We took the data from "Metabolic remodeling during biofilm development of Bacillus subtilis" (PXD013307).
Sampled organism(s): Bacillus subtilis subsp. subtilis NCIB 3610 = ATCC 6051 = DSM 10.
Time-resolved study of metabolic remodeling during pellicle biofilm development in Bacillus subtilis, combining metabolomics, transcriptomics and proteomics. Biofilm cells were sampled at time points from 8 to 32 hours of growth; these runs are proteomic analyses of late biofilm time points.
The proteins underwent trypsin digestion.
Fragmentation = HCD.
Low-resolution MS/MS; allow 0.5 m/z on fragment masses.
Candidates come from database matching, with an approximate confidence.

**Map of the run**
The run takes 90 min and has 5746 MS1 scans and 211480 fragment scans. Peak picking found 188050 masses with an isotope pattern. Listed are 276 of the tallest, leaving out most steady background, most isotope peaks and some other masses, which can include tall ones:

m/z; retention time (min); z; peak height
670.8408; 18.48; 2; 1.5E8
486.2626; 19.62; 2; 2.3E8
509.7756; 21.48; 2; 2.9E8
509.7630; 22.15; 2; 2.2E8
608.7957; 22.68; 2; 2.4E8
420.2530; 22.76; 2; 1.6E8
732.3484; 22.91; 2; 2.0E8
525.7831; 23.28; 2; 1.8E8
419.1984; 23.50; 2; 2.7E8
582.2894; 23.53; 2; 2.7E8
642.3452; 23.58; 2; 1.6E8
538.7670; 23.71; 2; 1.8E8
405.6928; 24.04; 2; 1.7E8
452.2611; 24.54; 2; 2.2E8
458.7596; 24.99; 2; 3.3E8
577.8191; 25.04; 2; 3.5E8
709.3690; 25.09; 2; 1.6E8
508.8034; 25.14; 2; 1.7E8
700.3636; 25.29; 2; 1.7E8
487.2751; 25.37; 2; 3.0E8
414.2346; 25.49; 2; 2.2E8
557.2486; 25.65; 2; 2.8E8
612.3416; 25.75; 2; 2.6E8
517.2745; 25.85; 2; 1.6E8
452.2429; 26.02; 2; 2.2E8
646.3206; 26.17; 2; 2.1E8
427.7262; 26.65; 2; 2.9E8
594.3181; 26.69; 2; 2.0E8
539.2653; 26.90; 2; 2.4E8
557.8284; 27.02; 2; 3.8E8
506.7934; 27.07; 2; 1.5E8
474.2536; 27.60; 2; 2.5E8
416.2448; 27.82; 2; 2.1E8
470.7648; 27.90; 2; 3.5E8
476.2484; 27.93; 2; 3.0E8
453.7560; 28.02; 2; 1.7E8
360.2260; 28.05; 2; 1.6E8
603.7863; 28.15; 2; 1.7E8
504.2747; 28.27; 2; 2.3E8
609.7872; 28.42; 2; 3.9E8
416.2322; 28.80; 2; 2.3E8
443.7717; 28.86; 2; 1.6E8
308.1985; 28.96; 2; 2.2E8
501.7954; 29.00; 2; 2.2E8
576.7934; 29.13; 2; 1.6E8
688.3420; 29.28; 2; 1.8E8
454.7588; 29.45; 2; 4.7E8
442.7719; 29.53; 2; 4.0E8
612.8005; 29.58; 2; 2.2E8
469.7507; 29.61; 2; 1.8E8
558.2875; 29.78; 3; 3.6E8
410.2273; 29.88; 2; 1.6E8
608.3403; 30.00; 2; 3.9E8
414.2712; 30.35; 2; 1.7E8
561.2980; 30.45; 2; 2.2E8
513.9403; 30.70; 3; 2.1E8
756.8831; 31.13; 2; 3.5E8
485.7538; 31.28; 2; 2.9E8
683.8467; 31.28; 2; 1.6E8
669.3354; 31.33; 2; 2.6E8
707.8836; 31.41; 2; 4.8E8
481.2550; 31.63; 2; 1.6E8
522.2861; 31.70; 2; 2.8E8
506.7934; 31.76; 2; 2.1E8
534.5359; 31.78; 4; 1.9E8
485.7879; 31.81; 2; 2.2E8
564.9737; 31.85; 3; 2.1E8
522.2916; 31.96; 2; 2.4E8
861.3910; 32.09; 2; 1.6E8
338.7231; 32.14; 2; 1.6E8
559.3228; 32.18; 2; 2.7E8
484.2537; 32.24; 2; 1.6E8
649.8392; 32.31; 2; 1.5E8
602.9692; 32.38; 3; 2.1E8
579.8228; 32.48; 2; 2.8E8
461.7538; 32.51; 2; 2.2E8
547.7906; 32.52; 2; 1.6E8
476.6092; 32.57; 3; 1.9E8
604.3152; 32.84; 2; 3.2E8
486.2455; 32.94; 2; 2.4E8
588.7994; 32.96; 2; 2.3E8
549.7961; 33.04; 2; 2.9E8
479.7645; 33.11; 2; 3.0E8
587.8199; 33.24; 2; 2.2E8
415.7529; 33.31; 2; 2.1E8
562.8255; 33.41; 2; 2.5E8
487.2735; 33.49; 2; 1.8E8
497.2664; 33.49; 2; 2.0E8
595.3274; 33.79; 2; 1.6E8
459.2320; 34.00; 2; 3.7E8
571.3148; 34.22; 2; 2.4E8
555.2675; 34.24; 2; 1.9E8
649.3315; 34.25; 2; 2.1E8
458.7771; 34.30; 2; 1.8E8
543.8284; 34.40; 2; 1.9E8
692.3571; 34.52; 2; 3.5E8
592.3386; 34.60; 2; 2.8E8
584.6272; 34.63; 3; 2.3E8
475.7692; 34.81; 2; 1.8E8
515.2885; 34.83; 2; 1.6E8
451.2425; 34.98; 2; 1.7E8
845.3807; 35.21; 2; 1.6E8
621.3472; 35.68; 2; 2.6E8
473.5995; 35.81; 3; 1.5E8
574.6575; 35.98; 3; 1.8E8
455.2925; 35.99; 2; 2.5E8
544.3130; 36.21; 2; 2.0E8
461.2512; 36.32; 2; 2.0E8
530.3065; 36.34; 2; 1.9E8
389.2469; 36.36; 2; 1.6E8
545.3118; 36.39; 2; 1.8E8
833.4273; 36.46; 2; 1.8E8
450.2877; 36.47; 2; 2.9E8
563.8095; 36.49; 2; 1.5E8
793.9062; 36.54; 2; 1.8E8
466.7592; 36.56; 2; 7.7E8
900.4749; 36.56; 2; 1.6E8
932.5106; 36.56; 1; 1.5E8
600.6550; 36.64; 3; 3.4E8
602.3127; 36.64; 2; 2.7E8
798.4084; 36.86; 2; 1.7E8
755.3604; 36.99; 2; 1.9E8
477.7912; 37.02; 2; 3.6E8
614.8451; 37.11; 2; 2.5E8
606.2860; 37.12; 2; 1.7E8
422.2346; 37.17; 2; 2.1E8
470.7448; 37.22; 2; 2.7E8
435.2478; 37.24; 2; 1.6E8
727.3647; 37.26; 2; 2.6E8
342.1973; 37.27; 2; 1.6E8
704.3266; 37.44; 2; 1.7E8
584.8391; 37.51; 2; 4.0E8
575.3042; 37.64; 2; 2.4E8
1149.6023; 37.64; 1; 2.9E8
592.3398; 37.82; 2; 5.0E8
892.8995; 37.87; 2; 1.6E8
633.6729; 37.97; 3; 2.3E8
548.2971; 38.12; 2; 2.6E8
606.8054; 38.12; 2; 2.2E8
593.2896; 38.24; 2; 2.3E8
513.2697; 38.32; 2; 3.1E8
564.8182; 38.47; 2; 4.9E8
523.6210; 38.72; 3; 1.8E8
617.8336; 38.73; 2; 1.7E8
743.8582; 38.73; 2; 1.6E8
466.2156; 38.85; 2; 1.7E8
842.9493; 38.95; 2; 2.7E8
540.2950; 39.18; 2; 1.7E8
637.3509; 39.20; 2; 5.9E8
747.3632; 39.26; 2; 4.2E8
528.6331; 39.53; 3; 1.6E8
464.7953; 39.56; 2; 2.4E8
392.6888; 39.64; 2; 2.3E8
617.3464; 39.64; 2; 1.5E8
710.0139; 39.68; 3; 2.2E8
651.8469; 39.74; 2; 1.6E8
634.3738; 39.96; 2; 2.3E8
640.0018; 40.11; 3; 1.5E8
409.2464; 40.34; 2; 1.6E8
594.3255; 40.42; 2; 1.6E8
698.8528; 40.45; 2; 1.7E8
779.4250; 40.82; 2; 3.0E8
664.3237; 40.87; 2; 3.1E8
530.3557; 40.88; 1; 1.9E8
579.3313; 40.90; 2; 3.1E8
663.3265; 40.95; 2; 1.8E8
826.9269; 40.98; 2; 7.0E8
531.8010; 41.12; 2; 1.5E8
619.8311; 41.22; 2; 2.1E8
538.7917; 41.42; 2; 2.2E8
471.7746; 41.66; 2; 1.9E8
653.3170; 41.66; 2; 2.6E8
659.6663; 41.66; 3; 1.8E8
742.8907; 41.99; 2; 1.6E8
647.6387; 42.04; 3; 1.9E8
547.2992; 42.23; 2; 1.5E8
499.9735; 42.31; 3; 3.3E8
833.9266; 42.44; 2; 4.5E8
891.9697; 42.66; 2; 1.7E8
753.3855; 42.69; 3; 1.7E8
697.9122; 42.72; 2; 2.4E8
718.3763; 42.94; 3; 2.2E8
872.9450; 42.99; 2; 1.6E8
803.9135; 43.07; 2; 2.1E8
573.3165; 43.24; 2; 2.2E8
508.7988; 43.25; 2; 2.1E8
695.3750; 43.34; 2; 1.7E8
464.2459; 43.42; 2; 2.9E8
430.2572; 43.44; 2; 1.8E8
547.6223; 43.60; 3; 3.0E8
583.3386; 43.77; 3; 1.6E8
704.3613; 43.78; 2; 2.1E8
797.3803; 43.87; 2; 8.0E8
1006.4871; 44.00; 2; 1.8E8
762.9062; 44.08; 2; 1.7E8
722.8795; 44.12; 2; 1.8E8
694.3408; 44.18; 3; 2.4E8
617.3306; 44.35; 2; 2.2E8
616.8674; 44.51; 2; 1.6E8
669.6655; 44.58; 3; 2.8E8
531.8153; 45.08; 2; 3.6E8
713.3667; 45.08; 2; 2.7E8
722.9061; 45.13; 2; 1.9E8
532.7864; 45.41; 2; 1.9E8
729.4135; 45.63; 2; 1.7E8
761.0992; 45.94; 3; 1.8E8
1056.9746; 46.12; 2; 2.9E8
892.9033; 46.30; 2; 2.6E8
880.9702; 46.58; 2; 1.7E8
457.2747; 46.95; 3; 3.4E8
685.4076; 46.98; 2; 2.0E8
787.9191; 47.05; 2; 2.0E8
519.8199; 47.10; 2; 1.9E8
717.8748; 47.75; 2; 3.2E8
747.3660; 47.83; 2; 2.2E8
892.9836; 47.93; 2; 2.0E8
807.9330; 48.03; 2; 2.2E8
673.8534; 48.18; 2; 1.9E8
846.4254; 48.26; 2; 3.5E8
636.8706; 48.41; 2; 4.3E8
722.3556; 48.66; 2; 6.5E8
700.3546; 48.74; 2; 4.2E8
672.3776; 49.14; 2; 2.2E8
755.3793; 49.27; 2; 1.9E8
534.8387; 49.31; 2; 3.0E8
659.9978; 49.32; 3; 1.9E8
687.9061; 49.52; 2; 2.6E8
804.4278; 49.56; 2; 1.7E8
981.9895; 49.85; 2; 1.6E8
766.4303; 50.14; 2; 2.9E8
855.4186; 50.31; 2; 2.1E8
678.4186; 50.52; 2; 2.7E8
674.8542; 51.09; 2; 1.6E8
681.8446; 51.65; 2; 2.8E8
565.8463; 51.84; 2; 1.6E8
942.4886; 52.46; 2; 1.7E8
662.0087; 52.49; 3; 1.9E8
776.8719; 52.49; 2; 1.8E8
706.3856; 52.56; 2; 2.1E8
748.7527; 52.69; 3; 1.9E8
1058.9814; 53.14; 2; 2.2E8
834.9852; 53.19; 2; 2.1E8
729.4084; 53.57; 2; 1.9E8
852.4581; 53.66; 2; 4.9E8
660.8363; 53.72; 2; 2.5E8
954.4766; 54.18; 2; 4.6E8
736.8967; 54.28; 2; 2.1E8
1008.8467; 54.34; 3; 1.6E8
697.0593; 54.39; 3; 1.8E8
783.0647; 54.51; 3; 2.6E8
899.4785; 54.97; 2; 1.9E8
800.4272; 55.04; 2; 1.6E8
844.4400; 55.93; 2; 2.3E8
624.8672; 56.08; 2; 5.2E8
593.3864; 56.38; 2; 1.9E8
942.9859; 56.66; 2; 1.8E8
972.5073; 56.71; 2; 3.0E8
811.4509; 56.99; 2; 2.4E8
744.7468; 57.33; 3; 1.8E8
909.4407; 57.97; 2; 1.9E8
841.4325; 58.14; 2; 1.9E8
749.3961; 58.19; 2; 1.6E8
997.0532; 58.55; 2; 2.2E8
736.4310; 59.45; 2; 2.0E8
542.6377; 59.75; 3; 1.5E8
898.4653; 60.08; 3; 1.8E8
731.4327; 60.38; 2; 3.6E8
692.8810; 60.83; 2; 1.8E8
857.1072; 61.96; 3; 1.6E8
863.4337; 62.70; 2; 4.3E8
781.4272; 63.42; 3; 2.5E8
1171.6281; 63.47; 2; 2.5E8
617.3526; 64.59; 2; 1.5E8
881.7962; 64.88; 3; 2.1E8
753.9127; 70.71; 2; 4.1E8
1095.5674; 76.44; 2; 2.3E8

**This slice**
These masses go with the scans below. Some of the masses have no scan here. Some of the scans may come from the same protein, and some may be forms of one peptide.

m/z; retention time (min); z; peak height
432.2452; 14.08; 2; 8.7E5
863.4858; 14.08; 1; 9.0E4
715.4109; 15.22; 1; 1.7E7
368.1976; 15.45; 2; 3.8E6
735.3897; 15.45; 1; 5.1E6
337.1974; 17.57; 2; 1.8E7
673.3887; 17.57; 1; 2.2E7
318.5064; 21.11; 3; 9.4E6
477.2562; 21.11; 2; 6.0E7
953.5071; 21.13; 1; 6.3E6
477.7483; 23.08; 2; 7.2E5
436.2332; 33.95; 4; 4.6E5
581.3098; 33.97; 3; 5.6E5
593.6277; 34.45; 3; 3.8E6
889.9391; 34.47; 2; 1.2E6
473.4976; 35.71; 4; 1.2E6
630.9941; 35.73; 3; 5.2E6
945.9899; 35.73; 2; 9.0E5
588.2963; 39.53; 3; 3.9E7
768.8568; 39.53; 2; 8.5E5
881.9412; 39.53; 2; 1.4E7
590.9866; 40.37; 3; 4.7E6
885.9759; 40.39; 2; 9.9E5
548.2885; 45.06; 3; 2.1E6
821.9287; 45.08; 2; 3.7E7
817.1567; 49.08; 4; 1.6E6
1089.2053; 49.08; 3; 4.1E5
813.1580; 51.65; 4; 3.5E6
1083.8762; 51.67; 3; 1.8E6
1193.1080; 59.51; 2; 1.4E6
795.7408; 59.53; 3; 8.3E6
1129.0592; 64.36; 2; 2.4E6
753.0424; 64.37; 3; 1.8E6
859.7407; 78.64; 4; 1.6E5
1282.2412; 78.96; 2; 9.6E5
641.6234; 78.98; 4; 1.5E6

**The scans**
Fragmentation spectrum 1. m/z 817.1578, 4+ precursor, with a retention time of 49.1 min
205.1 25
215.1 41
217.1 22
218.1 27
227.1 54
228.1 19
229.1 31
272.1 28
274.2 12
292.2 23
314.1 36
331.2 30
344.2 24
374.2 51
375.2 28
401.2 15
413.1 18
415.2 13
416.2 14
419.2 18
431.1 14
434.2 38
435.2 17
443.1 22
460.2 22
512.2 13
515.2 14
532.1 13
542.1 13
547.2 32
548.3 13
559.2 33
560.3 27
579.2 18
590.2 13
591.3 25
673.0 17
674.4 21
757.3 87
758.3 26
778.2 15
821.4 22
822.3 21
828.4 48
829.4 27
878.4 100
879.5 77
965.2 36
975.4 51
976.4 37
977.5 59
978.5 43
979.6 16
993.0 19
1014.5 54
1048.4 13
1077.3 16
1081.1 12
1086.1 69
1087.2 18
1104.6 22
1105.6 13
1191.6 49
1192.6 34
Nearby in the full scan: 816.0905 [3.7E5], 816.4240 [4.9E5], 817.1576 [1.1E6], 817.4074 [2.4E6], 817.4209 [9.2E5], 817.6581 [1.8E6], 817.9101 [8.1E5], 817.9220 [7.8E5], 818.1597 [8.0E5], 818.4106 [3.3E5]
Ion assignments:
m/z 218.1: y2
m/z 331.2: y3
m/z 460.2: y4
m/z 559.2: y5
m/z 674.4: y6
m/z 821.4: y7
m/z 878.4: y8
m/z 977.5: y9
m/z 227.1: b2
m/z 374.2: b3
m/z 431.1: b4
m/z 532.1: b5
m/z 314.1: y3-NH3
m/z 413.1: b4-H2O
m/z 591.3: a6
m/z 978.5: y9 iso1
Rank 1: LIM[+15.9949]GTSADYKPFEYKEGDNIVGFDVELAK - strong

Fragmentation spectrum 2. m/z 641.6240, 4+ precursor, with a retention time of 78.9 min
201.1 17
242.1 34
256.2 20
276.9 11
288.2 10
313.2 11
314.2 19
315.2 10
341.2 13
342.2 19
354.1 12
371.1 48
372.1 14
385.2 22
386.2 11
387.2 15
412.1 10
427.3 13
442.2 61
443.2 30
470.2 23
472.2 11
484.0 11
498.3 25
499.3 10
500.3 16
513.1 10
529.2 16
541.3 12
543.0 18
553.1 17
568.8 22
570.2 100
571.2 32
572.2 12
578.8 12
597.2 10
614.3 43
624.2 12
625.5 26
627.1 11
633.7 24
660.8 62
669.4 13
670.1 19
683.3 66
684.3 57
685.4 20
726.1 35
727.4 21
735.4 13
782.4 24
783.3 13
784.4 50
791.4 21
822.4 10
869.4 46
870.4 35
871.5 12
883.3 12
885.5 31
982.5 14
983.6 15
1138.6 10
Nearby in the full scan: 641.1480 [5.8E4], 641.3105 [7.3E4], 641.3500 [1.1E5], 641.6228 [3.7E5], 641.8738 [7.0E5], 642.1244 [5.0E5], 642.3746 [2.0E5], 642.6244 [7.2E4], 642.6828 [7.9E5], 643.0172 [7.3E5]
Ion assignments:
m/z 371.1: y3
m/z 442.2: y4
m/z 570.2: y5
m/z 683.3: y6
m/z 782.4: y7
m/z 869.4: y8
m/z 982.5: y9
m/z 614.3: y11^2
m/z 385.2: b4
m/z 498.3: b5
m/z 669.4: b13^2
m/z 735.4: b14^2
m/z 791.4: b15^2
m/z 470.2: a5
m/z 256.2: b3 or y2-H2O
m/z 372.1: y3 iso1
m/z 499.3: b5 iso1
m/z 571.2: y5 iso1
m/z 783.3: y7 iso1
Rank 1: ALAELPSREGLLSMLLSVLQAPVR - very strong

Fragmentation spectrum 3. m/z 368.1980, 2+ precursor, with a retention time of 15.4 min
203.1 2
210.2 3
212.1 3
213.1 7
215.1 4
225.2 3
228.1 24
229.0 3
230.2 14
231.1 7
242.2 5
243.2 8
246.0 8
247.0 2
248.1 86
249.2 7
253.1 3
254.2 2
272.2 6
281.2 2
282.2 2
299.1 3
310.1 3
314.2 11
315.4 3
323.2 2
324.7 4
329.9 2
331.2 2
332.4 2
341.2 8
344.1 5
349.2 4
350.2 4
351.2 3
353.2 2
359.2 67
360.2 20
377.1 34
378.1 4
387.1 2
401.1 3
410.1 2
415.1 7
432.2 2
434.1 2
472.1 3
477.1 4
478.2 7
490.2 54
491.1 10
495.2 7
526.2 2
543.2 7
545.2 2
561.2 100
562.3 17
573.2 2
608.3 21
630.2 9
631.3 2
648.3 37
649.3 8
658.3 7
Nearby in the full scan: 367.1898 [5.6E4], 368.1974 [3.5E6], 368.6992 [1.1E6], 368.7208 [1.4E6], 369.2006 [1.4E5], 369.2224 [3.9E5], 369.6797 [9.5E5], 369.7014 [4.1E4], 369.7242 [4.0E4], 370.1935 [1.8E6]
Ion assignments:
m/z 248.1: y2
m/z 377.1: y3
m/z 490.2: y4
m/z 561.2: y5
m/z 648.3: y6
m/z 246.0: b3
m/z 543.2: y5-H2O
m/z 630.2: y6-H2O
m/z 228.1: b3-H2O
m/z 341.2: b4-H2O
m/z 378.1: y3 iso1
m/z 491.1: y4 iso1
m/z 562.3: y5 iso1
m/z 649.3: y6 iso1
Rank 1: SSAIETK - very strong

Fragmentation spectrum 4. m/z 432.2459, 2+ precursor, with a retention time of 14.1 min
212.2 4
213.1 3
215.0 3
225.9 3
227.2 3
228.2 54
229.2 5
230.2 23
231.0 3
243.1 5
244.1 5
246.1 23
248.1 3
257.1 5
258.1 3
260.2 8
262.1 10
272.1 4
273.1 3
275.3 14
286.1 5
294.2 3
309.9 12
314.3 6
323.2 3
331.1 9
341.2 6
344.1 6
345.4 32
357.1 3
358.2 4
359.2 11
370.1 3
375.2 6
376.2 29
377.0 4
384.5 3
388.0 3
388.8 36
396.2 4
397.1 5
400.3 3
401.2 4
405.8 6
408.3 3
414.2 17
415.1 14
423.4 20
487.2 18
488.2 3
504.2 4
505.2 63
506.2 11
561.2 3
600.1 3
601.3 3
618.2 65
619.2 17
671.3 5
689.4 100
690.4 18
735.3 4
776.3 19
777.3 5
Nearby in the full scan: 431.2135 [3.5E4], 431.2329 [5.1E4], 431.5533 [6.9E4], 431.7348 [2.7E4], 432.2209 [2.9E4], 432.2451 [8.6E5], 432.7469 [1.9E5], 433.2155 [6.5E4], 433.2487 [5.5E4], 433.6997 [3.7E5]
Relative to scan 3, the neutral mass is about 128.10 Da heavier. Shared peaks include scan 3's b3. Shifted by that mass: that scan's y2 to 376.2 (y3 here), y3 to 505.2 (y4 here), y4 to 618.2 (y5 here), y5 to 689.4 (y6 here), y6 to 776.3 (y7 here).
Ion assignments:
m/z 275.3: y2
m/z 376.2: y3
m/z 505.2: y4
m/z 618.2: y5
m/z 309.9: y5^2
m/z 689.4: y6
m/z 345.4: y6^2
m/z 776.3: y7
m/z 388.8: y7^2
m/z 246.1: b3
m/z 359.2: b4
m/z 257.1: y2-H2O
m/z 487.2: y4-H2O
m/z 228.2: b3-H2O
m/z 341.2: b4-H2O
m/z 423.4: p-H2O^2
m/z 506.2: y4 iso1
m/z 619.2: y5 iso1
m/z 690.4: y6 iso1
m/z 777.3: y7 iso1
Rank 1: SSAIETKK - very strong

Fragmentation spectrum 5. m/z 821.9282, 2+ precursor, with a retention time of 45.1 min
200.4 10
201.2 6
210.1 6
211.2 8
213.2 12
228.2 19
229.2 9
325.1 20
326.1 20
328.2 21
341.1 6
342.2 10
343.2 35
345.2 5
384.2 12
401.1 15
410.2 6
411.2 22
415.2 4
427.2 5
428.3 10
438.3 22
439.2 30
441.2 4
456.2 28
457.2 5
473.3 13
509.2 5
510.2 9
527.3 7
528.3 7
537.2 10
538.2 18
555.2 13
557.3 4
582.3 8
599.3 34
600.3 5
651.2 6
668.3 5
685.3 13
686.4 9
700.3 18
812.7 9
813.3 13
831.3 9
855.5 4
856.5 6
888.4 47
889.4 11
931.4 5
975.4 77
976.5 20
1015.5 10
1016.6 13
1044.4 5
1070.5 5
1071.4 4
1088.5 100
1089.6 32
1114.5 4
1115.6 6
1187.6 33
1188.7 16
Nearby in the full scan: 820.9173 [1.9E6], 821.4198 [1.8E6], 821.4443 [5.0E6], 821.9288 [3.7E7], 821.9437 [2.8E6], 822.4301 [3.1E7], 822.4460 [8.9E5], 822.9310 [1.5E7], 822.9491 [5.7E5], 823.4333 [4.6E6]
Ion assignments:
m/z 401.1: y3
m/z 599.3: y5
m/z 700.3: y6
m/z 831.3: y7
m/z 888.4: y8
m/z 975.4: y9
m/z 1088.5: y10
m/z 1187.6: y11
m/z 228.2: b2
m/z 343.2: b3
m/z 456.2: b4
m/z 555.2: b5
m/z 668.3: b6
m/z 1044.4: b10
m/z 384.2: y3-NH3
m/z 582.3: y5-NH3
m/z 1070.5: y10-H2O
m/z 210.1: b2-H2O
m/z 211.2: b2-NH3
m/z 325.1: b3-H2O
m/z 326.1: b3-NH3
m/z 438.3: b4-H2O
m/z 439.2: b4-NH3
m/z 537.2: b5-H2O
m/z 538.2: b5-NH3
m/z 428.3: a4
m/z 527.3: a5
m/z 457.2: b4 iso1
m/z 600.3: y5 iso1
m/z 889.4: y8 iso1
m/z 976.5: y9 iso1
m/z 1089.6: y10 iso1
m/z 1188.7: y11 iso1
Rank 1: QVDLVLSGMTPTPER - very strong

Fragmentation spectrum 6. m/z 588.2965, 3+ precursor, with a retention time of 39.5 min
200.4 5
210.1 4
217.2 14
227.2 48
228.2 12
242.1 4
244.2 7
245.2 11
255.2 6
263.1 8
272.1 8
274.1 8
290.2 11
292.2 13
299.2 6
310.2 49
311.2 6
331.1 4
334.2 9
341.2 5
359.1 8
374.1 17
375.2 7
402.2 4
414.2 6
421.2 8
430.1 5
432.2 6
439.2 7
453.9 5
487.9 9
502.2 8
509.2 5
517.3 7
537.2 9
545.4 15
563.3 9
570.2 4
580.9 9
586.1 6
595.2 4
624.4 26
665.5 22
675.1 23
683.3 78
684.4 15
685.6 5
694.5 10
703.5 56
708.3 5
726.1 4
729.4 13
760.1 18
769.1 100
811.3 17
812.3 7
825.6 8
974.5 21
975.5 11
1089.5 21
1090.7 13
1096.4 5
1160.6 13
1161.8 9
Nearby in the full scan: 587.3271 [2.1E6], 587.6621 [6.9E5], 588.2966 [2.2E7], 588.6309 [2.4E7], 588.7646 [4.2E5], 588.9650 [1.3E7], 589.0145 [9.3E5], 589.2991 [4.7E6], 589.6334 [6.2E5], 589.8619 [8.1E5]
Ion assignments:
m/z 310.2: y2
m/z 439.2: y3
m/z 683.3: y5
m/z 811.3: y6
m/z 974.5: y7
m/z 487.9: y7^2
m/z 1089.5: y8
m/z 545.4: y8^2
m/z 1160.6: y9
m/z 580.9: y9^2
m/z 624.4: y10^2
m/z 675.1: y11^2
m/z 703.5: y12^2
m/z 769.1: y13^2
m/z 825.6: y14^2
m/z 227.2: b2
m/z 421.2: y3-H2O
m/z 694.5: y12-H2O^2
m/z 760.1: y13-H2O^2
m/z 684.4: y5 iso1
m/z 812.3: y6 iso1
m/z 975.5: y7 iso1
Rank 1: LIMGTSADYKPFEYK - very strong

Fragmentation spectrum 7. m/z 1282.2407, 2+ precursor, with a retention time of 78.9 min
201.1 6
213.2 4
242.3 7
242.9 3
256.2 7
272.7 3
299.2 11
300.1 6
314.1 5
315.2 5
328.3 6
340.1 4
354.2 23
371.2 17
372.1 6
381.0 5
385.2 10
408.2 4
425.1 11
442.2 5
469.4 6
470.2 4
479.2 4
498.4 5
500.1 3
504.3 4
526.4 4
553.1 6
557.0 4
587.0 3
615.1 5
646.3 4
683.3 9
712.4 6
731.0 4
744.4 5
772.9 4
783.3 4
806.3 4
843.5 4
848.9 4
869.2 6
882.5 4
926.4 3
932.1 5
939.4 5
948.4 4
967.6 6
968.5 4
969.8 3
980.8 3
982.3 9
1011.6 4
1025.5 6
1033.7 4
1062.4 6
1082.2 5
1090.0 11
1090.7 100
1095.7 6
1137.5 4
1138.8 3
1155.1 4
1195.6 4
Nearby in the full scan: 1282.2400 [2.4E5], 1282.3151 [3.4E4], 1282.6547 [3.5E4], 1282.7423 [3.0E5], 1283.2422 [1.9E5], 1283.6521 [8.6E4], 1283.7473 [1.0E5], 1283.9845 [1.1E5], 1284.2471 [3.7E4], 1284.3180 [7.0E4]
The same neutral mass as scan 2, at another charge and at about the same time. Recurring here: that scan's b4, b5, y3, y4, y6 and y9.
Ion assignments:
m/z 371.2: y3
m/z 442.2: y4
m/z 683.3: y6
m/z 982.3: y9
m/z 1095.7: y10
m/z 1090.0: y20^2
m/z 385.2: b4
m/z 498.4: b5
m/z 967.6: b9
m/z 1137.5: b11
m/z 354.2: y3-NH3
m/z 425.1: y4-NH3
m/z 939.4: a9
m/z 372.1: y3 iso1
m/z 968.5: b9 iso1
Rank 1: ALAELPSREGLLSMLLSVLQAPVR - very strong

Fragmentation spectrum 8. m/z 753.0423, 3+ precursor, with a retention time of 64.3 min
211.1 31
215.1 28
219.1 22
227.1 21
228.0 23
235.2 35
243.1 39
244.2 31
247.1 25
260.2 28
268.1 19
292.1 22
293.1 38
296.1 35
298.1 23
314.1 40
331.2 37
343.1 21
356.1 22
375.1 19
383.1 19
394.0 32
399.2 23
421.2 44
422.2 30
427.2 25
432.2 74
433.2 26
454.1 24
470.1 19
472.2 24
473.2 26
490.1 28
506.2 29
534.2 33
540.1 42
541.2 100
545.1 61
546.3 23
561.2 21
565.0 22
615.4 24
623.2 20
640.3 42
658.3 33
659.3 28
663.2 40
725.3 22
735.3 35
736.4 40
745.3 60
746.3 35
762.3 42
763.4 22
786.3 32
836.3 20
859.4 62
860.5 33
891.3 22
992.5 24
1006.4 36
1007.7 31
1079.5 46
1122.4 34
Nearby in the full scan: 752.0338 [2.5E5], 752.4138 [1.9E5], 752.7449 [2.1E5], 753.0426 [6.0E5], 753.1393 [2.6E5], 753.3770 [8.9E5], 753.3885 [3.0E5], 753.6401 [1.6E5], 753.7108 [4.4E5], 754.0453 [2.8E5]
Ion assignments:
m/z 260.2: y2
m/z 331.2: y3
m/z 432.2: y4
m/z 545.1: y5
m/z 658.3: y6
m/z 745.3: y7
m/z 859.4: y8
m/z 1006.4: y9
m/z 561.2: y10^2
m/z 292.1: b3
m/z 421.2: b4
m/z 534.2: b5
m/z 663.2: b6
m/z 762.3: b7
m/z 506.2: a5
m/z 433.2: y4 iso1
m/z 546.3: y5 iso1
m/z 746.3: y7 iso1
m/z 763.4: b7 iso1
m/z 860.5: y8 iso1
Rank 1: AGYEIEVQDMDFNSLITALK - very strong

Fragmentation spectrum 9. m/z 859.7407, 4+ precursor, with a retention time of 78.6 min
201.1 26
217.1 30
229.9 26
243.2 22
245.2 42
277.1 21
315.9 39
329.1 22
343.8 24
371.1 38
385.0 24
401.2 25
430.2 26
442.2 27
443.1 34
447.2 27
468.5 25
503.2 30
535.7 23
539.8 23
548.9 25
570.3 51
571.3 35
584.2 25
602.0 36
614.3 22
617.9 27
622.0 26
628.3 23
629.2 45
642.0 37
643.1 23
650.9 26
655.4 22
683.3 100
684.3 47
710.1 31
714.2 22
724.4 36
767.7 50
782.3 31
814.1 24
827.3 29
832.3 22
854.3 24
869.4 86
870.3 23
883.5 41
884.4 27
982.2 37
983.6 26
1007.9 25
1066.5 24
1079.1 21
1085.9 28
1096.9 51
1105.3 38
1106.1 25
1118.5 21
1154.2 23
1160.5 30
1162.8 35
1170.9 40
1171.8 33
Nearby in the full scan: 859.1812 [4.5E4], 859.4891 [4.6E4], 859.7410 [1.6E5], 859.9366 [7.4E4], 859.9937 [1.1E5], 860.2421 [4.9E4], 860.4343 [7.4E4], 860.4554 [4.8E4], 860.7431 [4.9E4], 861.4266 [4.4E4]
Ion assignments:
m/z 371.1: y3
m/z 442.2: y4
m/z 570.3: y5
m/z 683.3: y6
m/z 782.3: y7
m/z 869.4: y8
m/z 982.2: y9
m/z 1105.3: b21^2
m/z 1170.9: b22^2
m/z 854.3: b8-H2O or y16-H2O^2
m/z 684.3: y6 iso1
m/z 870.3: y8 iso1
Rank 1: VSTVEEVKALAELPSREGLLSMLLSVLQAPVR with an M+1 precursor - strong

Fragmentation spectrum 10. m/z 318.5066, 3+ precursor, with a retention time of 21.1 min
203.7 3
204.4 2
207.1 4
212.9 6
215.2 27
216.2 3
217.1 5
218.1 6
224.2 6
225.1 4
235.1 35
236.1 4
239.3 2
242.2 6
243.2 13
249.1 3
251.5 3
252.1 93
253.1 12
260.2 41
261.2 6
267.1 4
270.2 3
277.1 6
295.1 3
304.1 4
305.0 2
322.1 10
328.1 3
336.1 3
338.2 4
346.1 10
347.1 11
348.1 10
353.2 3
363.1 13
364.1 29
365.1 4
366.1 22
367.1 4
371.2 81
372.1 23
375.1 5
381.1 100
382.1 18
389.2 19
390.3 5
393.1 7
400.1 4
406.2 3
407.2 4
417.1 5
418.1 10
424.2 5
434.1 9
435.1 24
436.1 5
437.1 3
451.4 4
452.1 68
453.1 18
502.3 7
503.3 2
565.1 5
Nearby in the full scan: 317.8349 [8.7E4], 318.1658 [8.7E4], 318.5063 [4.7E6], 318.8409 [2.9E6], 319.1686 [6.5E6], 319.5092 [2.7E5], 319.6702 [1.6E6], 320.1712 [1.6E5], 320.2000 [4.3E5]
Ion assignments:
m/z 260.2: y2
m/z 389.2: y3
m/z 502.3: y4
m/z 252.1: b2
m/z 381.1: b3
m/z 452.1: b4
m/z 363.1: b3-H2O
m/z 364.1: b3-NH3
m/z 434.1: b4-H2O
m/z 365.1: b3-NH3 iso1
m/z 382.1: b3 iso1
m/z 390.3: y3 iso1
m/z 453.1: b4 iso1
m/z 503.3: y4 iso1
Rank 1: NHEALEIK - very strong

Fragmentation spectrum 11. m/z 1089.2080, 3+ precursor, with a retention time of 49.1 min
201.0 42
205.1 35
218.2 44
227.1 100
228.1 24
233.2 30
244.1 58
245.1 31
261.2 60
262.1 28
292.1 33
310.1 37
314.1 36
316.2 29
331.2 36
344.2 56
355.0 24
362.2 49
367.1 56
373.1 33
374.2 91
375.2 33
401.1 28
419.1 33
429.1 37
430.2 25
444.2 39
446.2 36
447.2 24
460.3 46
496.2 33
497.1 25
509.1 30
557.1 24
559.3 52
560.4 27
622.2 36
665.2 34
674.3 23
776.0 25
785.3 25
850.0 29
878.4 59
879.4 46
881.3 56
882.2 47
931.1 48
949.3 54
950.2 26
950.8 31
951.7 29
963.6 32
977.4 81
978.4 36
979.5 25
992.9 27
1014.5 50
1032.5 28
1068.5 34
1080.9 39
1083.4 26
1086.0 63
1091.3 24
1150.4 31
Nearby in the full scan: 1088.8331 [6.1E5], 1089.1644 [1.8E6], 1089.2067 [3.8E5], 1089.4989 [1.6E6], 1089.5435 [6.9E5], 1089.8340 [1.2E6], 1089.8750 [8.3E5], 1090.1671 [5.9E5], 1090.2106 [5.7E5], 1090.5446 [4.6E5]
The same neutral mass as scan 1, in a different charge state and at about the same time. Recurring here: scan 1's b3, y2, y3, y4, y5, y6, y8 and y9.
Ion assignments:
m/z 218.2: y2
m/z 331.2: y3
m/z 460.3: y4
m/z 559.3: y5
m/z 674.3: y6
m/z 878.4: y8
m/z 977.4: y9
m/z 963.6: y17^2
m/z 1086.0: y19^2
m/z 227.1: b2
m/z 374.2: b3
m/z 881.3: b15^2
m/z 1083.4: p-H2O^3
m/z 375.2: b3 iso1
m/z 978.4: y9 iso1
Rank 1: LIM[+15.9949]GTSADYKPFEYKEGDNIVGFDVELAK - strong

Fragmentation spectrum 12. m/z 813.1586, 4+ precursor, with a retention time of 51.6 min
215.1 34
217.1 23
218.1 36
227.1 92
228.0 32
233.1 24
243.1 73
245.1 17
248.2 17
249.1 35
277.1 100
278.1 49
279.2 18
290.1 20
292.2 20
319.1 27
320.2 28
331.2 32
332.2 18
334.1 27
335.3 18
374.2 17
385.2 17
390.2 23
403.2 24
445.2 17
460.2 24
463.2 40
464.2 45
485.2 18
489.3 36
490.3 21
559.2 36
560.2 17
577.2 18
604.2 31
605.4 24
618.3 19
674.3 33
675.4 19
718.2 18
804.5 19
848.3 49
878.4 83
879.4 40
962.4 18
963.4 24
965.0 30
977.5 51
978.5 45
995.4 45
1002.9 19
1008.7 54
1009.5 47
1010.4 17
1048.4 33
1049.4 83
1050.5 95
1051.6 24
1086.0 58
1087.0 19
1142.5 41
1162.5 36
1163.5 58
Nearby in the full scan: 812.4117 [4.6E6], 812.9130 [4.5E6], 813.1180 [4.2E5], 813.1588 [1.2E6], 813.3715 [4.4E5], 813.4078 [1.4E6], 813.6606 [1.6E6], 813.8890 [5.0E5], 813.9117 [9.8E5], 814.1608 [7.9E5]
Relative to scan 1, this peptide measures about 16.00 Da lighter. Shared peaks include that scan's b2, y2, y3, y4, y5, y8 and y9.
Ion assignments:
m/z 218.1: y2
m/z 331.2: y3
m/z 460.2: y4
m/z 559.2: y5
m/z 878.4: y8
m/z 977.5: y9
m/z 489.3: y9^2
m/z 963.4: y17^2
m/z 1086.0: y19^2
m/z 965.0: y26^3
m/z 1008.7: y27^3
m/z 227.1: b2
m/z 674.3: y6 or b7
m/z 804.5: y7-NH3 or b22-H2O^3
m/z 560.2: y5 iso1
m/z 879.4: y8 iso1
Rank 1: LIMGTSADYKPFEYKEGDNIVGFDVELAK - strong

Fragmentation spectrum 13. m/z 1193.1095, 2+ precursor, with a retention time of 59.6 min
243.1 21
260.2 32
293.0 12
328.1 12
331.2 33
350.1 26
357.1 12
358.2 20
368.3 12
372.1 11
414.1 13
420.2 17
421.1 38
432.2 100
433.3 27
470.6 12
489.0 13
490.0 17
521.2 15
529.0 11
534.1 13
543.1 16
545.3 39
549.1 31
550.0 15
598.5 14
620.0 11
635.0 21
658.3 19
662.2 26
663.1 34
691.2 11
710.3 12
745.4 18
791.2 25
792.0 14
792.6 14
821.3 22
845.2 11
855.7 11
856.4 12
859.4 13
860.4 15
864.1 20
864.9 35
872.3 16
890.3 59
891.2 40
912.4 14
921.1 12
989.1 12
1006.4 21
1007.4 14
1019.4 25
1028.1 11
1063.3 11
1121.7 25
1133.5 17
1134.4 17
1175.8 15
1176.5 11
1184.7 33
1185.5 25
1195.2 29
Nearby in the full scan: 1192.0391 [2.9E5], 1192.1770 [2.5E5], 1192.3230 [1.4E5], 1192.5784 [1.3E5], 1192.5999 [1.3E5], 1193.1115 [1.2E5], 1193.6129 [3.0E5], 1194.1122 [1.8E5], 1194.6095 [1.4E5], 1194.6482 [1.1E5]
Compared with scan 8, this peptide measures about 128.10 Da heavier. The peaks in common include scan 8's y2, y3, y4, y5, y6, y7, y8 and y9. Shifted by that mass: scan 8's b3 to 420.2 (b4 here), b4 to 549.1 (b5 here), b5 to 662.2 (b6 here), b6 to 791.2 (b7 here), b7 to 890.3 (b8 here).
Ion assignments:
m/z 260.2: y2
m/z 331.2: y3
m/z 432.2: y4
m/z 545.3: y5
m/z 658.3: y6
m/z 745.4: y7
m/z 859.4: y8
m/z 1006.4: y9
m/z 1121.7: y10
m/z 420.2: b4
m/z 549.1: b5
m/z 662.2: b6
m/z 791.2: b7
m/z 890.3: b8
m/z 1133.5: b10
m/z 243.1: y2-NH3
m/z 414.1: y4-H2O
m/z 872.3: b8-H2O
m/z 521.2: a5
m/z 433.3: y4 iso1
m/z 550.0: b5 iso1
m/z 891.2: b8 iso1
m/z 1007.4: y9 iso1
Rank 1: KAGYEIEVQDMDFNSLITALK - very strong

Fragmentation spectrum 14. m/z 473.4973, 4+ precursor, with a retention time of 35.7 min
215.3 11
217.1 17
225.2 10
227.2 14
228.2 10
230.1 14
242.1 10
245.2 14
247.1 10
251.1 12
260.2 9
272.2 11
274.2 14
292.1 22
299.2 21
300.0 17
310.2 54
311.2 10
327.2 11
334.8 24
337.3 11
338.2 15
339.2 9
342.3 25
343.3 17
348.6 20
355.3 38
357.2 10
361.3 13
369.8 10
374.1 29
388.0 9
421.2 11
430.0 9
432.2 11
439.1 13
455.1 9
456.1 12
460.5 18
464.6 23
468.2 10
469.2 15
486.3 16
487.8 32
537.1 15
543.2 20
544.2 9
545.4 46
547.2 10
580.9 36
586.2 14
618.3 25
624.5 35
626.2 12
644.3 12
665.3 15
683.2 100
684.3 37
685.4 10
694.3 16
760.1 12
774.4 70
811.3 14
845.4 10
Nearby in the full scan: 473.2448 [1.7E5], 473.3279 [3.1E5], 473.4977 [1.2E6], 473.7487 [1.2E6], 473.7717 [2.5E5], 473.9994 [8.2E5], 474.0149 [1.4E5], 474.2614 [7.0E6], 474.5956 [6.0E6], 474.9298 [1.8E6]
Compared with scan 6, the neutral mass is about 128.09 Da heavier. Recurring here: that scan's y2, y3, y5, y6, y7^2, y8^2, y9^2 and y10^2. Moved by the same mass: that scan's b2 to 355.3 (b3 here).
Ion assignments:
m/z 310.2: y2
m/z 439.1: y3
m/z 586.2: y4
m/z 683.2: y5
m/z 811.3: y6
m/z 487.8: y7^2
m/z 545.4: y8^2
m/z 580.9: y9^2
m/z 624.5: y10^2
m/z 242.1: b2
m/z 355.3: b3
m/z 486.3: b4
m/z 543.2: b5
m/z 272.2: b5^2
m/z 644.3: b6
m/z 338.2: b3-NH3
m/z 468.2: b4-H2O
m/z 327.2: a3
m/z 544.2: b5 iso1
m/z 684.3: y5 iso1
Rank 1: KLIMGTSADYKPFEYK - very strong

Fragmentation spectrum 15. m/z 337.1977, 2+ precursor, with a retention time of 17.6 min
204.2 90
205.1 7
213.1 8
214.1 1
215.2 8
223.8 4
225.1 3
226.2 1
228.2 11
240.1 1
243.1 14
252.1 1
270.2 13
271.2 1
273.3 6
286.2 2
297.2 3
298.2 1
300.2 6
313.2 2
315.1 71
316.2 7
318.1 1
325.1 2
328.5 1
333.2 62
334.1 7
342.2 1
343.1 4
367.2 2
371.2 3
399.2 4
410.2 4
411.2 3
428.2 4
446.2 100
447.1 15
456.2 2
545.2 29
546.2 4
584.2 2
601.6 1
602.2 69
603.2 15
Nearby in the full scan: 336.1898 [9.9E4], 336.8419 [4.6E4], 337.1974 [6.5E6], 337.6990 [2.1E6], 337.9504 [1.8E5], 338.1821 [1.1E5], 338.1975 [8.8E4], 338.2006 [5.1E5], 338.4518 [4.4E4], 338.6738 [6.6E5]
Ion assignments:
m/z 204.2: y2
m/z 333.2: y3
m/z 446.2: y4
m/z 545.2: y5
m/z 273.3: y5^2
m/z 602.2: y6
m/z 228.2: b3
m/z 315.1: y3-H2O
m/z 428.2: y4-H2O
m/z 447.1: y4 iso1
m/z 546.2: y5 iso1
m/z 603.2: y6 iso1
Rank 1: AGVIEGK - strong

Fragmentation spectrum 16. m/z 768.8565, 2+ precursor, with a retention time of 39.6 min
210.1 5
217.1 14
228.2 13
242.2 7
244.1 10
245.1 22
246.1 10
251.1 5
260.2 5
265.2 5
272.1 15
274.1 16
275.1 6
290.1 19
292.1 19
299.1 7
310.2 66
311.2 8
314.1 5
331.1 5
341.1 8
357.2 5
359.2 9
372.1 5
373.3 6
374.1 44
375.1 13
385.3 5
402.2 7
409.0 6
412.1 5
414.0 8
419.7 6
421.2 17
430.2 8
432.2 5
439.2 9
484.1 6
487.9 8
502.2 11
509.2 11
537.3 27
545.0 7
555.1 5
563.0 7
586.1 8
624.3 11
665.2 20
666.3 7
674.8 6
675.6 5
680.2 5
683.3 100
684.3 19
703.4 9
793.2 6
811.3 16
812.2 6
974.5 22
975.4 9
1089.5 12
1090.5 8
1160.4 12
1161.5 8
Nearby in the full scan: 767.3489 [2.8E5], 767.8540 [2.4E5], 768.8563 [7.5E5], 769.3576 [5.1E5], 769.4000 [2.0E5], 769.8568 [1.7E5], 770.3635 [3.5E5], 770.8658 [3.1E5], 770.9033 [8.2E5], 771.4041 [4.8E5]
Against scan 6, this peptide measures about 226.17 Da lighter. The two peak together, so the shorter may have broken off the longer in the ion source. Shared peaks include that scan's y6, y7, y7^2, y8, y9, y10^2, y11^2 and y12^2.
Ion assignments:
m/z 310.2: y2
m/z 439.2: y3
m/z 586.1: y4
m/z 683.3: y5
m/z 811.3: y6
m/z 974.5: y7
m/z 487.9: y7^2
m/z 1089.5: y8
m/z 1160.4: y9
m/z 624.3: y10^2
m/z 674.8: y11^2
m/z 703.4: y12^2
m/z 290.1: b3
m/z 292.1: y2-H2O
m/z 421.2: y3-H2O
m/z 272.1: b3-H2O
m/z 359.2: b4-H2O
m/z 430.2: b5-H2O
m/z 684.3: y5 iso1
m/z 812.2: y6 iso1
m/z 975.4: y7 iso1
m/z 1090.5: y8 iso1
m/z 1161.5: y9 iso1
Rank 1: MGTSADYKPFEYK - very strong

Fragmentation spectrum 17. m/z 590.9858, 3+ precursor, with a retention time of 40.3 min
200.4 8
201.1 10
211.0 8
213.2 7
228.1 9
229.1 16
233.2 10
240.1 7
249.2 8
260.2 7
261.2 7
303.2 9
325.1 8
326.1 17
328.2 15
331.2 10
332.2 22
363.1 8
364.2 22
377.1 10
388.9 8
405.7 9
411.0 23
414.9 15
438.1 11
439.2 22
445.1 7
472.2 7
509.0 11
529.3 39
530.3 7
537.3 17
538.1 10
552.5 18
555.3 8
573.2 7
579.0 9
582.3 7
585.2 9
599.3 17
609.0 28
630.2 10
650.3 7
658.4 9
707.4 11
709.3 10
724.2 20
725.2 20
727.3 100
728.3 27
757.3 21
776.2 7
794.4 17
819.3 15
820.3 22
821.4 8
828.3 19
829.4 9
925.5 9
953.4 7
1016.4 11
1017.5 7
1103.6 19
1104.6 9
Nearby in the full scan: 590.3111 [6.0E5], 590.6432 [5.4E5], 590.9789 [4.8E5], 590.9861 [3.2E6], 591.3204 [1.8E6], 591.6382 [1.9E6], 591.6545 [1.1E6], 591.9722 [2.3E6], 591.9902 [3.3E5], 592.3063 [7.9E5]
Relative to scan 5, the neutral mass is about 128.09 Da heavier. The peaks in common include scan 5's b2 and b5. Shifted by that mass: scan 5's y3 to 529.3 (y4 here), y5 to 727.3 (y6 here), y6 to 828.3 (y7 here), y8 to 1016.4 (y9 here).
Ion assignments:
m/z 303.2: y2
m/z 529.3: y4
m/z 630.2: y5
m/z 727.3: y6
m/z 364.2: y6^2
m/z 828.3: y7
m/z 1016.4: y9
m/z 552.5: y10^2
m/z 609.0: y11^2
m/z 658.4: y12^2
m/z 228.1: b2
m/z 555.3: b5
m/z 472.2: b9^2
m/z 709.3: y6-H2O
m/z 211.0: b2-NH3
m/z 325.1: b3-H2O
m/z 438.1: b4-H2O
m/z 537.3: b5-H2O
m/z 650.3: b6-H2O
m/z 794.4: b8-H2O
m/z 439.2: b4-NH3 or y12^3
m/z 585.2: p-H2O^3
m/z 530.3: y4 iso1
m/z 728.3: y6 iso1
m/z 829.4: y7 iso1
m/z 1017.5: y9 iso1
Rank 1: QVDLVLSGMTPTPERK - very strong

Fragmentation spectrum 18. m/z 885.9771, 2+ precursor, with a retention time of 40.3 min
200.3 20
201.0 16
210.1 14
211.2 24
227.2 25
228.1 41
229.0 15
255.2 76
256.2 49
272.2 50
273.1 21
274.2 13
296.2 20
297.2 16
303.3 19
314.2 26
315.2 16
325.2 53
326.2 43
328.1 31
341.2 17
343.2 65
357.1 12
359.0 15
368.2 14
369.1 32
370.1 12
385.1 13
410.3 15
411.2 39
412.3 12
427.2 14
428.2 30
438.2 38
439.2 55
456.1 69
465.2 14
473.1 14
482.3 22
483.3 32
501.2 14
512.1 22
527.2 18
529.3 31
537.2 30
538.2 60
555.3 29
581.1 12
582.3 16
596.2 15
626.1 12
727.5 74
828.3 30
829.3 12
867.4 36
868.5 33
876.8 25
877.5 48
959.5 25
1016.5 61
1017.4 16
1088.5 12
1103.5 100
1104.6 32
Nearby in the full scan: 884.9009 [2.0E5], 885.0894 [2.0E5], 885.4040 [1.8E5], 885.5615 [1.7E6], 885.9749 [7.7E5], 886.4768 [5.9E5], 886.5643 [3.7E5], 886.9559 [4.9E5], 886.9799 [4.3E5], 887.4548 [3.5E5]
Same neutral mass as scan 17, at another charge and at about the same time. The peaks in common include that scan's b2, b5, y2, y4, y6, y7 and y9.
Ion assignments:
m/z 303.3: y2
m/z 529.3: y4
m/z 727.5: y6
m/z 828.3: y7
m/z 959.5: y8
m/z 1016.5: y9
m/z 1103.5: y10
m/z 228.1: b2
m/z 343.2: b3
m/z 456.1: b4
m/z 555.3: b5
m/z 210.1: b2-H2O
m/z 211.2: b2-NH3
m/z 325.2: b3-H2O
m/z 438.2: b4-H2O
m/z 439.2: b4-NH3
m/z 538.2: b5-NH3
m/z 200.3: a2
m/z 428.2: a4
m/z 527.2: a5
m/z 876.8: p-H2O^2
m/z 829.3: y7 iso1
m/z 1017.4: y9 iso1
m/z 1104.6: y10 iso1
Rank 1: QVDLVLSGMTPTPERK - very strong

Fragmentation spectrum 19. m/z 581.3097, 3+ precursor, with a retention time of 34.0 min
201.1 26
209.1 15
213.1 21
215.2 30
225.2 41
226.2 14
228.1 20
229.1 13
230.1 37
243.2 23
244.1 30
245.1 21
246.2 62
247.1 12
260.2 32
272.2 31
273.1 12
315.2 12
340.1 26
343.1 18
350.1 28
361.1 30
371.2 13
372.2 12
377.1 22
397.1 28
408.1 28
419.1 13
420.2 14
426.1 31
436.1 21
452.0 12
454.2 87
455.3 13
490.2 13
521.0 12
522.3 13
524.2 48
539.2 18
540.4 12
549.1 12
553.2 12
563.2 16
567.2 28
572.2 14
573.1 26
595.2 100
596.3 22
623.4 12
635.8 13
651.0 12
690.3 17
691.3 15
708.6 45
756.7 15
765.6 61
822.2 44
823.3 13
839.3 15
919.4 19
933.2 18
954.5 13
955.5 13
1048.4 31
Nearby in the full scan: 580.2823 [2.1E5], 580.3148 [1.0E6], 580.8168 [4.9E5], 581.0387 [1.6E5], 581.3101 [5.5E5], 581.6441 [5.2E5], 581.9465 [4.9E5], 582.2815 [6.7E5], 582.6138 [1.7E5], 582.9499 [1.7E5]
Ion assignments:
m/z 260.2: y2
m/z 839.3: y7
m/z 420.2: y7^2
m/z 954.5: y8
m/z 651.0: y11^2
m/z 708.6: y12^2
m/z 765.6: y13^2
m/z 822.2: y14^2
m/z 213.1: b2
m/z 521.0: b9^2
m/z 243.2: y2-NH3
m/z 371.2: y3-H2O
m/z 572.2: b5-NH3
Rank 1: VLNDFAKN[+0.9840]HEALEIK - very strong

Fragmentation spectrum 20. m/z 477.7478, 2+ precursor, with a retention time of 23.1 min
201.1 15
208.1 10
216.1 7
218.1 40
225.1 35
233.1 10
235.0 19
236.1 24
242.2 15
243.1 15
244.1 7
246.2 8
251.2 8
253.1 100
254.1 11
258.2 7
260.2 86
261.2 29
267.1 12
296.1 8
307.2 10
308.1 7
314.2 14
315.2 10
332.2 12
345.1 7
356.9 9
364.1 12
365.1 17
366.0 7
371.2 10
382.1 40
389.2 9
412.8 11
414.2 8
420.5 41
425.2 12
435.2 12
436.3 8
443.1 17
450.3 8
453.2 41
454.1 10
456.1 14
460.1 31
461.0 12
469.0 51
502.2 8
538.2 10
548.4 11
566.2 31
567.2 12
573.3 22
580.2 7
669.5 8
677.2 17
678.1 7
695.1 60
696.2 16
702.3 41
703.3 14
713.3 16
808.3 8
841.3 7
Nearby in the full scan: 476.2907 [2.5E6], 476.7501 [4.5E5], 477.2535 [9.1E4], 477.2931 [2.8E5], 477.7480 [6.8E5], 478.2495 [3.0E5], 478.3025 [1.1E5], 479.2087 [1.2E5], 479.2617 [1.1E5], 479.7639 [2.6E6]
Compared with scan 10, the neutral mass is about 0.98 Da heavier. The peaks in common include that scan's y2, y3 and y4.
Ion assignments:
m/z 260.2: y2
m/z 389.2: y3
m/z 502.2: y4
m/z 573.3: y5
m/z 702.3: y6
m/z 420.5: y7^2
m/z 253.1: b2
m/z 382.1: b3
m/z 453.2: b4
m/z 566.2: b5
m/z 695.1: b6
m/z 808.3: b7
m/z 242.2: y2-H2O
m/z 371.2: y3-H2O
m/z 235.0: b2-H2O
m/z 236.1: b2-NH3
m/z 364.1: b3-H2O
m/z 365.1: b3-NH3
m/z 435.2: b4-H2O
m/z 677.2: b6-H2O
m/z 225.1: a2
m/z 469.0: p-H2O^2
m/z 454.1: b4 iso1
m/z 567.2: b5 iso1
m/z 696.2: b6 iso1
m/z 703.3: y6 iso1
Rank 1: N[+0.9840]HEALEIK - very strong

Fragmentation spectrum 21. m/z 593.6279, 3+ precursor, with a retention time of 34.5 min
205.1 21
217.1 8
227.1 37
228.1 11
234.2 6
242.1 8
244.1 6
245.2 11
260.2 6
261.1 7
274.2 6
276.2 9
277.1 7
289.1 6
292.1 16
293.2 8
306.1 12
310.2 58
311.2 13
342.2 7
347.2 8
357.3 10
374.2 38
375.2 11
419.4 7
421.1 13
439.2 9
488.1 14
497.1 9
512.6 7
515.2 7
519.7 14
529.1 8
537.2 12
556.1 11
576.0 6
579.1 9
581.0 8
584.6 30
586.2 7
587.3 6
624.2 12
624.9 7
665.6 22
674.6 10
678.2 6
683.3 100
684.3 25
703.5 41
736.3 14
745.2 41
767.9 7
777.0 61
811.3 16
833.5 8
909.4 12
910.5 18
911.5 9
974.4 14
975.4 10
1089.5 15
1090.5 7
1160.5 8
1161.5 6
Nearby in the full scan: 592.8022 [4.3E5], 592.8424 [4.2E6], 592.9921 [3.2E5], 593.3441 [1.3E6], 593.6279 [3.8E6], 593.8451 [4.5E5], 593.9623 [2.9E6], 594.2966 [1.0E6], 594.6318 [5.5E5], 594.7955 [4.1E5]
Compared with scan 6, this peptide measures about 15.99 Da heavier. Shared peaks include scan 6's y7, y7^2, y8, y9, y9^2, y10^2, y11^2 and y12^2. Shifted by that mass, divided by the ion's charge: scan 6's y13^2 to 777.0, y14^2 to 833.5.
Ion assignments:
m/z 310.2: y2
m/z 439.2: y3
m/z 586.2: y4
m/z 683.3: y5
m/z 342.2: y5^2
m/z 811.3: y6
m/z 974.4: y7
m/z 488.1: y7^2
m/z 1089.5: y8
m/z 1160.5: y9
m/z 581.0: y9^2
m/z 624.2: y10^2
m/z 674.6: y11^2
m/z 703.5: y12^2
m/z 777.0: y13^2
m/z 833.5: y14^2
m/z 556.1: y14^3
m/z 227.1: b2
m/z 374.2: b3
m/z 292.1: y2-H2O
m/z 421.1: y3-H2O
m/z 767.9: y13-H2O^2
m/z 375.2: b3 iso1
m/z 684.3: y5 iso1
m/z 975.4: y7 iso1
m/z 1090.5: y8 iso1
m/z 1161.5: y9 iso1
Rank 1: LIM[+15.9949]GTSADYKPFEYK - very strong

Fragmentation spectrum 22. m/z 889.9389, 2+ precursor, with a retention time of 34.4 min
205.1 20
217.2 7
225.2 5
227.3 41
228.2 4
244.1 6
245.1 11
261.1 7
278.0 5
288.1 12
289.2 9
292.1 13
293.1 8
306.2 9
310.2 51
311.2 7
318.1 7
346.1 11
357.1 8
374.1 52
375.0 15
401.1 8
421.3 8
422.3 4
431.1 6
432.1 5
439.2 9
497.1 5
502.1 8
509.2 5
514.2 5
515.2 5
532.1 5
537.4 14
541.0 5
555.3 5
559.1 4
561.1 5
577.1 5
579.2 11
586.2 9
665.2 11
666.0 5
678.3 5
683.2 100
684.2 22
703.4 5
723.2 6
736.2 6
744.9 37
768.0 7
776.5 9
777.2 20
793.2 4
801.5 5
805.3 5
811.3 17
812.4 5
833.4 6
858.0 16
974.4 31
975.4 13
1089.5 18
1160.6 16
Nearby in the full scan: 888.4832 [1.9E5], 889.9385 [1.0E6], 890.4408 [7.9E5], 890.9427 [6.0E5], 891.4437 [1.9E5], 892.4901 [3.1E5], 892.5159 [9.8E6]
Same neutral mass as scan 21, in a different charge state and at about the same time. The peaks in common include scan 21's y4, y5, y6, y7, y8, y9, y12^2 and y14^2.
Ion assignments:
m/z 310.2: y2
m/z 439.2: y3
m/z 586.2: y4
m/z 683.2: y5
m/z 811.3: y6
m/z 974.4: y7
m/z 1089.5: y8
m/z 1160.6: y9
m/z 703.4: y12^2
m/z 833.4: y14^2
m/z 227.3: b2
m/z 374.1: b3
m/z 431.1: b4
m/z 532.1: b5
m/z 805.3: b8
m/z 292.1: y2-H2O
m/z 421.3: y3-H2O
m/z 665.2: y5-H2O
m/z 514.2: b5-H2O
m/z 346.1: a3
m/z 777.2: y13^2 or a8
m/z 375.0: b3 iso1
m/z 684.2: y5 iso1
m/z 812.4: y6 iso1
m/z 975.4: y7 iso1
Rank 1: LIM[+15.9949]GTSADYKPFEYK - very strong

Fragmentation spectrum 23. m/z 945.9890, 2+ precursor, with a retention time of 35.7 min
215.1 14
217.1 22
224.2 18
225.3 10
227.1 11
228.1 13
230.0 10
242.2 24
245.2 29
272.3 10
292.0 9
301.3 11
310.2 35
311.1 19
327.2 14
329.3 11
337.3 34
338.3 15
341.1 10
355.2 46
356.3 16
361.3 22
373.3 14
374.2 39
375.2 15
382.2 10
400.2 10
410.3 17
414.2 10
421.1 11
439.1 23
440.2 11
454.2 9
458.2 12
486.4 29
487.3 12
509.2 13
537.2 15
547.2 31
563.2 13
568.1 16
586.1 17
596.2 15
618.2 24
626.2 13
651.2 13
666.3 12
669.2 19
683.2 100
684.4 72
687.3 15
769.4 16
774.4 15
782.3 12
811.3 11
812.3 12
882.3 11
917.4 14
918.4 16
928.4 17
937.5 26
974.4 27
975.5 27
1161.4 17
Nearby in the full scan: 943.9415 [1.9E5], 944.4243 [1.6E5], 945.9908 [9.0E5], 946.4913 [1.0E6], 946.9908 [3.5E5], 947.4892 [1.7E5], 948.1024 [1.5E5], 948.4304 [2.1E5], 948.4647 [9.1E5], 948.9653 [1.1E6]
The same neutral mass as scan 14, in a different charge state and at about the same time. The peaks in common include that scan's b2, b3, b4, y2, y3, y4, y5 and y6.
Ion assignments:
m/z 310.2: y2
m/z 439.1: y3
m/z 586.1: y4
m/z 683.2: y5
m/z 811.3: y6
m/z 974.4: y7
m/z 242.2: b2
m/z 355.2: b3
m/z 486.4: b4
m/z 917.4: b9
m/z 292.0: y2-H2O
m/z 421.1: y3-H2O
m/z 224.2: b2-H2O
m/z 337.3: b3-H2O
m/z 626.2: b6-H2O
m/z 327.2: a3
m/z 458.2: a4
m/z 356.3: b3 iso1
m/z 487.3: b4 iso1
Rank 1: KLIMGTSADYKPFEYK - very strong

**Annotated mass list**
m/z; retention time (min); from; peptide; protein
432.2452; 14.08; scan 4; SSAIETKK; rplJ
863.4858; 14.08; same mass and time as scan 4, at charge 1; SSAIETKK; rplJ
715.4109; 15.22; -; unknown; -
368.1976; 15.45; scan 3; SSAIETK; rplJ
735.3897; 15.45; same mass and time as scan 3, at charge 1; SSAIETK; rplJ
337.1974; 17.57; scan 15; AGVIEGK; rplJ
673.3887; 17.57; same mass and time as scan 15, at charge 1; AGVIEGK; rplJ
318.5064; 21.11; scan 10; NHEALEIK; rplJ
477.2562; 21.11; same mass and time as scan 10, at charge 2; NHEALEIK; rplJ
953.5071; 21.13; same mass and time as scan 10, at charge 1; NHEALEIK; rplJ
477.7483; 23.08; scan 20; N[+0.9840]HEALEIK; rplJ
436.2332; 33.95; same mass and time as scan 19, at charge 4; VLNDFAKN[+0.9840]HEALEIK; rplJ
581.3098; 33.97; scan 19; VLNDFAKN[+0.9840]HEALEIK; rplJ
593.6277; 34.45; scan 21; LIM[+15.9949]GTSADYKPFEYK; artP
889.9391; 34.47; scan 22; LIM[+15.9949]GTSADYKPFEYK; artP
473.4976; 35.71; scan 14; KLIMGTSADYKPFEYK; artP
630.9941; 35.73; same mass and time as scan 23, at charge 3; KLIMGTSADYKPFEYK; artP
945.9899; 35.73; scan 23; KLIMGTSADYKPFEYK; artP
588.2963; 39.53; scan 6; LIMGTSADYKPFEYK; artP
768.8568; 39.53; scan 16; MGTSADYKPFEYK; artP
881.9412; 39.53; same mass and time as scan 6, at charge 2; LIMGTSADYKPFEYK; artP
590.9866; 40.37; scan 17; QVDLVLSGMTPTPERK; artP
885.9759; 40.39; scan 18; QVDLVLSGMTPTPERK; artP
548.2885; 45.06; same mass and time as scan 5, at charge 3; QVDLVLSGMTPTPER; artP
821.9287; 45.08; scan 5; QVDLVLSGMTPTPER; artP
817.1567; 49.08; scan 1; LIM[+15.9949]GTSADYKPFEYKEGDNIVGFDVELAK; artP
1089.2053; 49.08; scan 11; LIM[+15.9949]GTSADYKPFEYKEGDNIVGFDVELAK; artP
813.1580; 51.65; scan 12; LIMGTSADYKPFEYKEGDNIVGFDVELAK; artP
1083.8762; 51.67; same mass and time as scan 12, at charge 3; LIMGTSADYKPFEYKEGDNIVGFDVELAK; artP
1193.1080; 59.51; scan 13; KAGYEIEVQDMDFNSLITALK; artP
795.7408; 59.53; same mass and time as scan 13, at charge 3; KAGYEIEVQDMDFNSLITALK; artP
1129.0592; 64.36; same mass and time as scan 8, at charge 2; AGYEIEVQDMDFNSLITALK; artP
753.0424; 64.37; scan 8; AGYEIEVQDMDFNSLITALK; artP
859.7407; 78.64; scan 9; VSTVEEVKALAELPSREGLLSMLLSVLQAPVR with an M+1 precursor; rplJ
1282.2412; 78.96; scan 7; ALAELPSREGLLSMLLSVLQAPVR; rplJ
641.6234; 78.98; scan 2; ALAELPSREGLLSMLLSVLQAPVR; rplJ

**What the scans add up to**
- Scans 1, 5, 6, 8, 11, 12, 13, 14, 16, 17, 18, 21, 22 and 23: 8 peptides of Arginine-binding extracellular protein ArtP (artP, P54535). These scans cover residues 33-62, 67-87 and 90-105 of its 255 residues.
- Scans 2, 3, 4, 7, 9, 10, 15, 19 and 20: 7 peptides of Large ribosomal subunit protein uL10 (rplJ, P42923). These scans cover residues 2-9 and 95-148 of its 166 residues.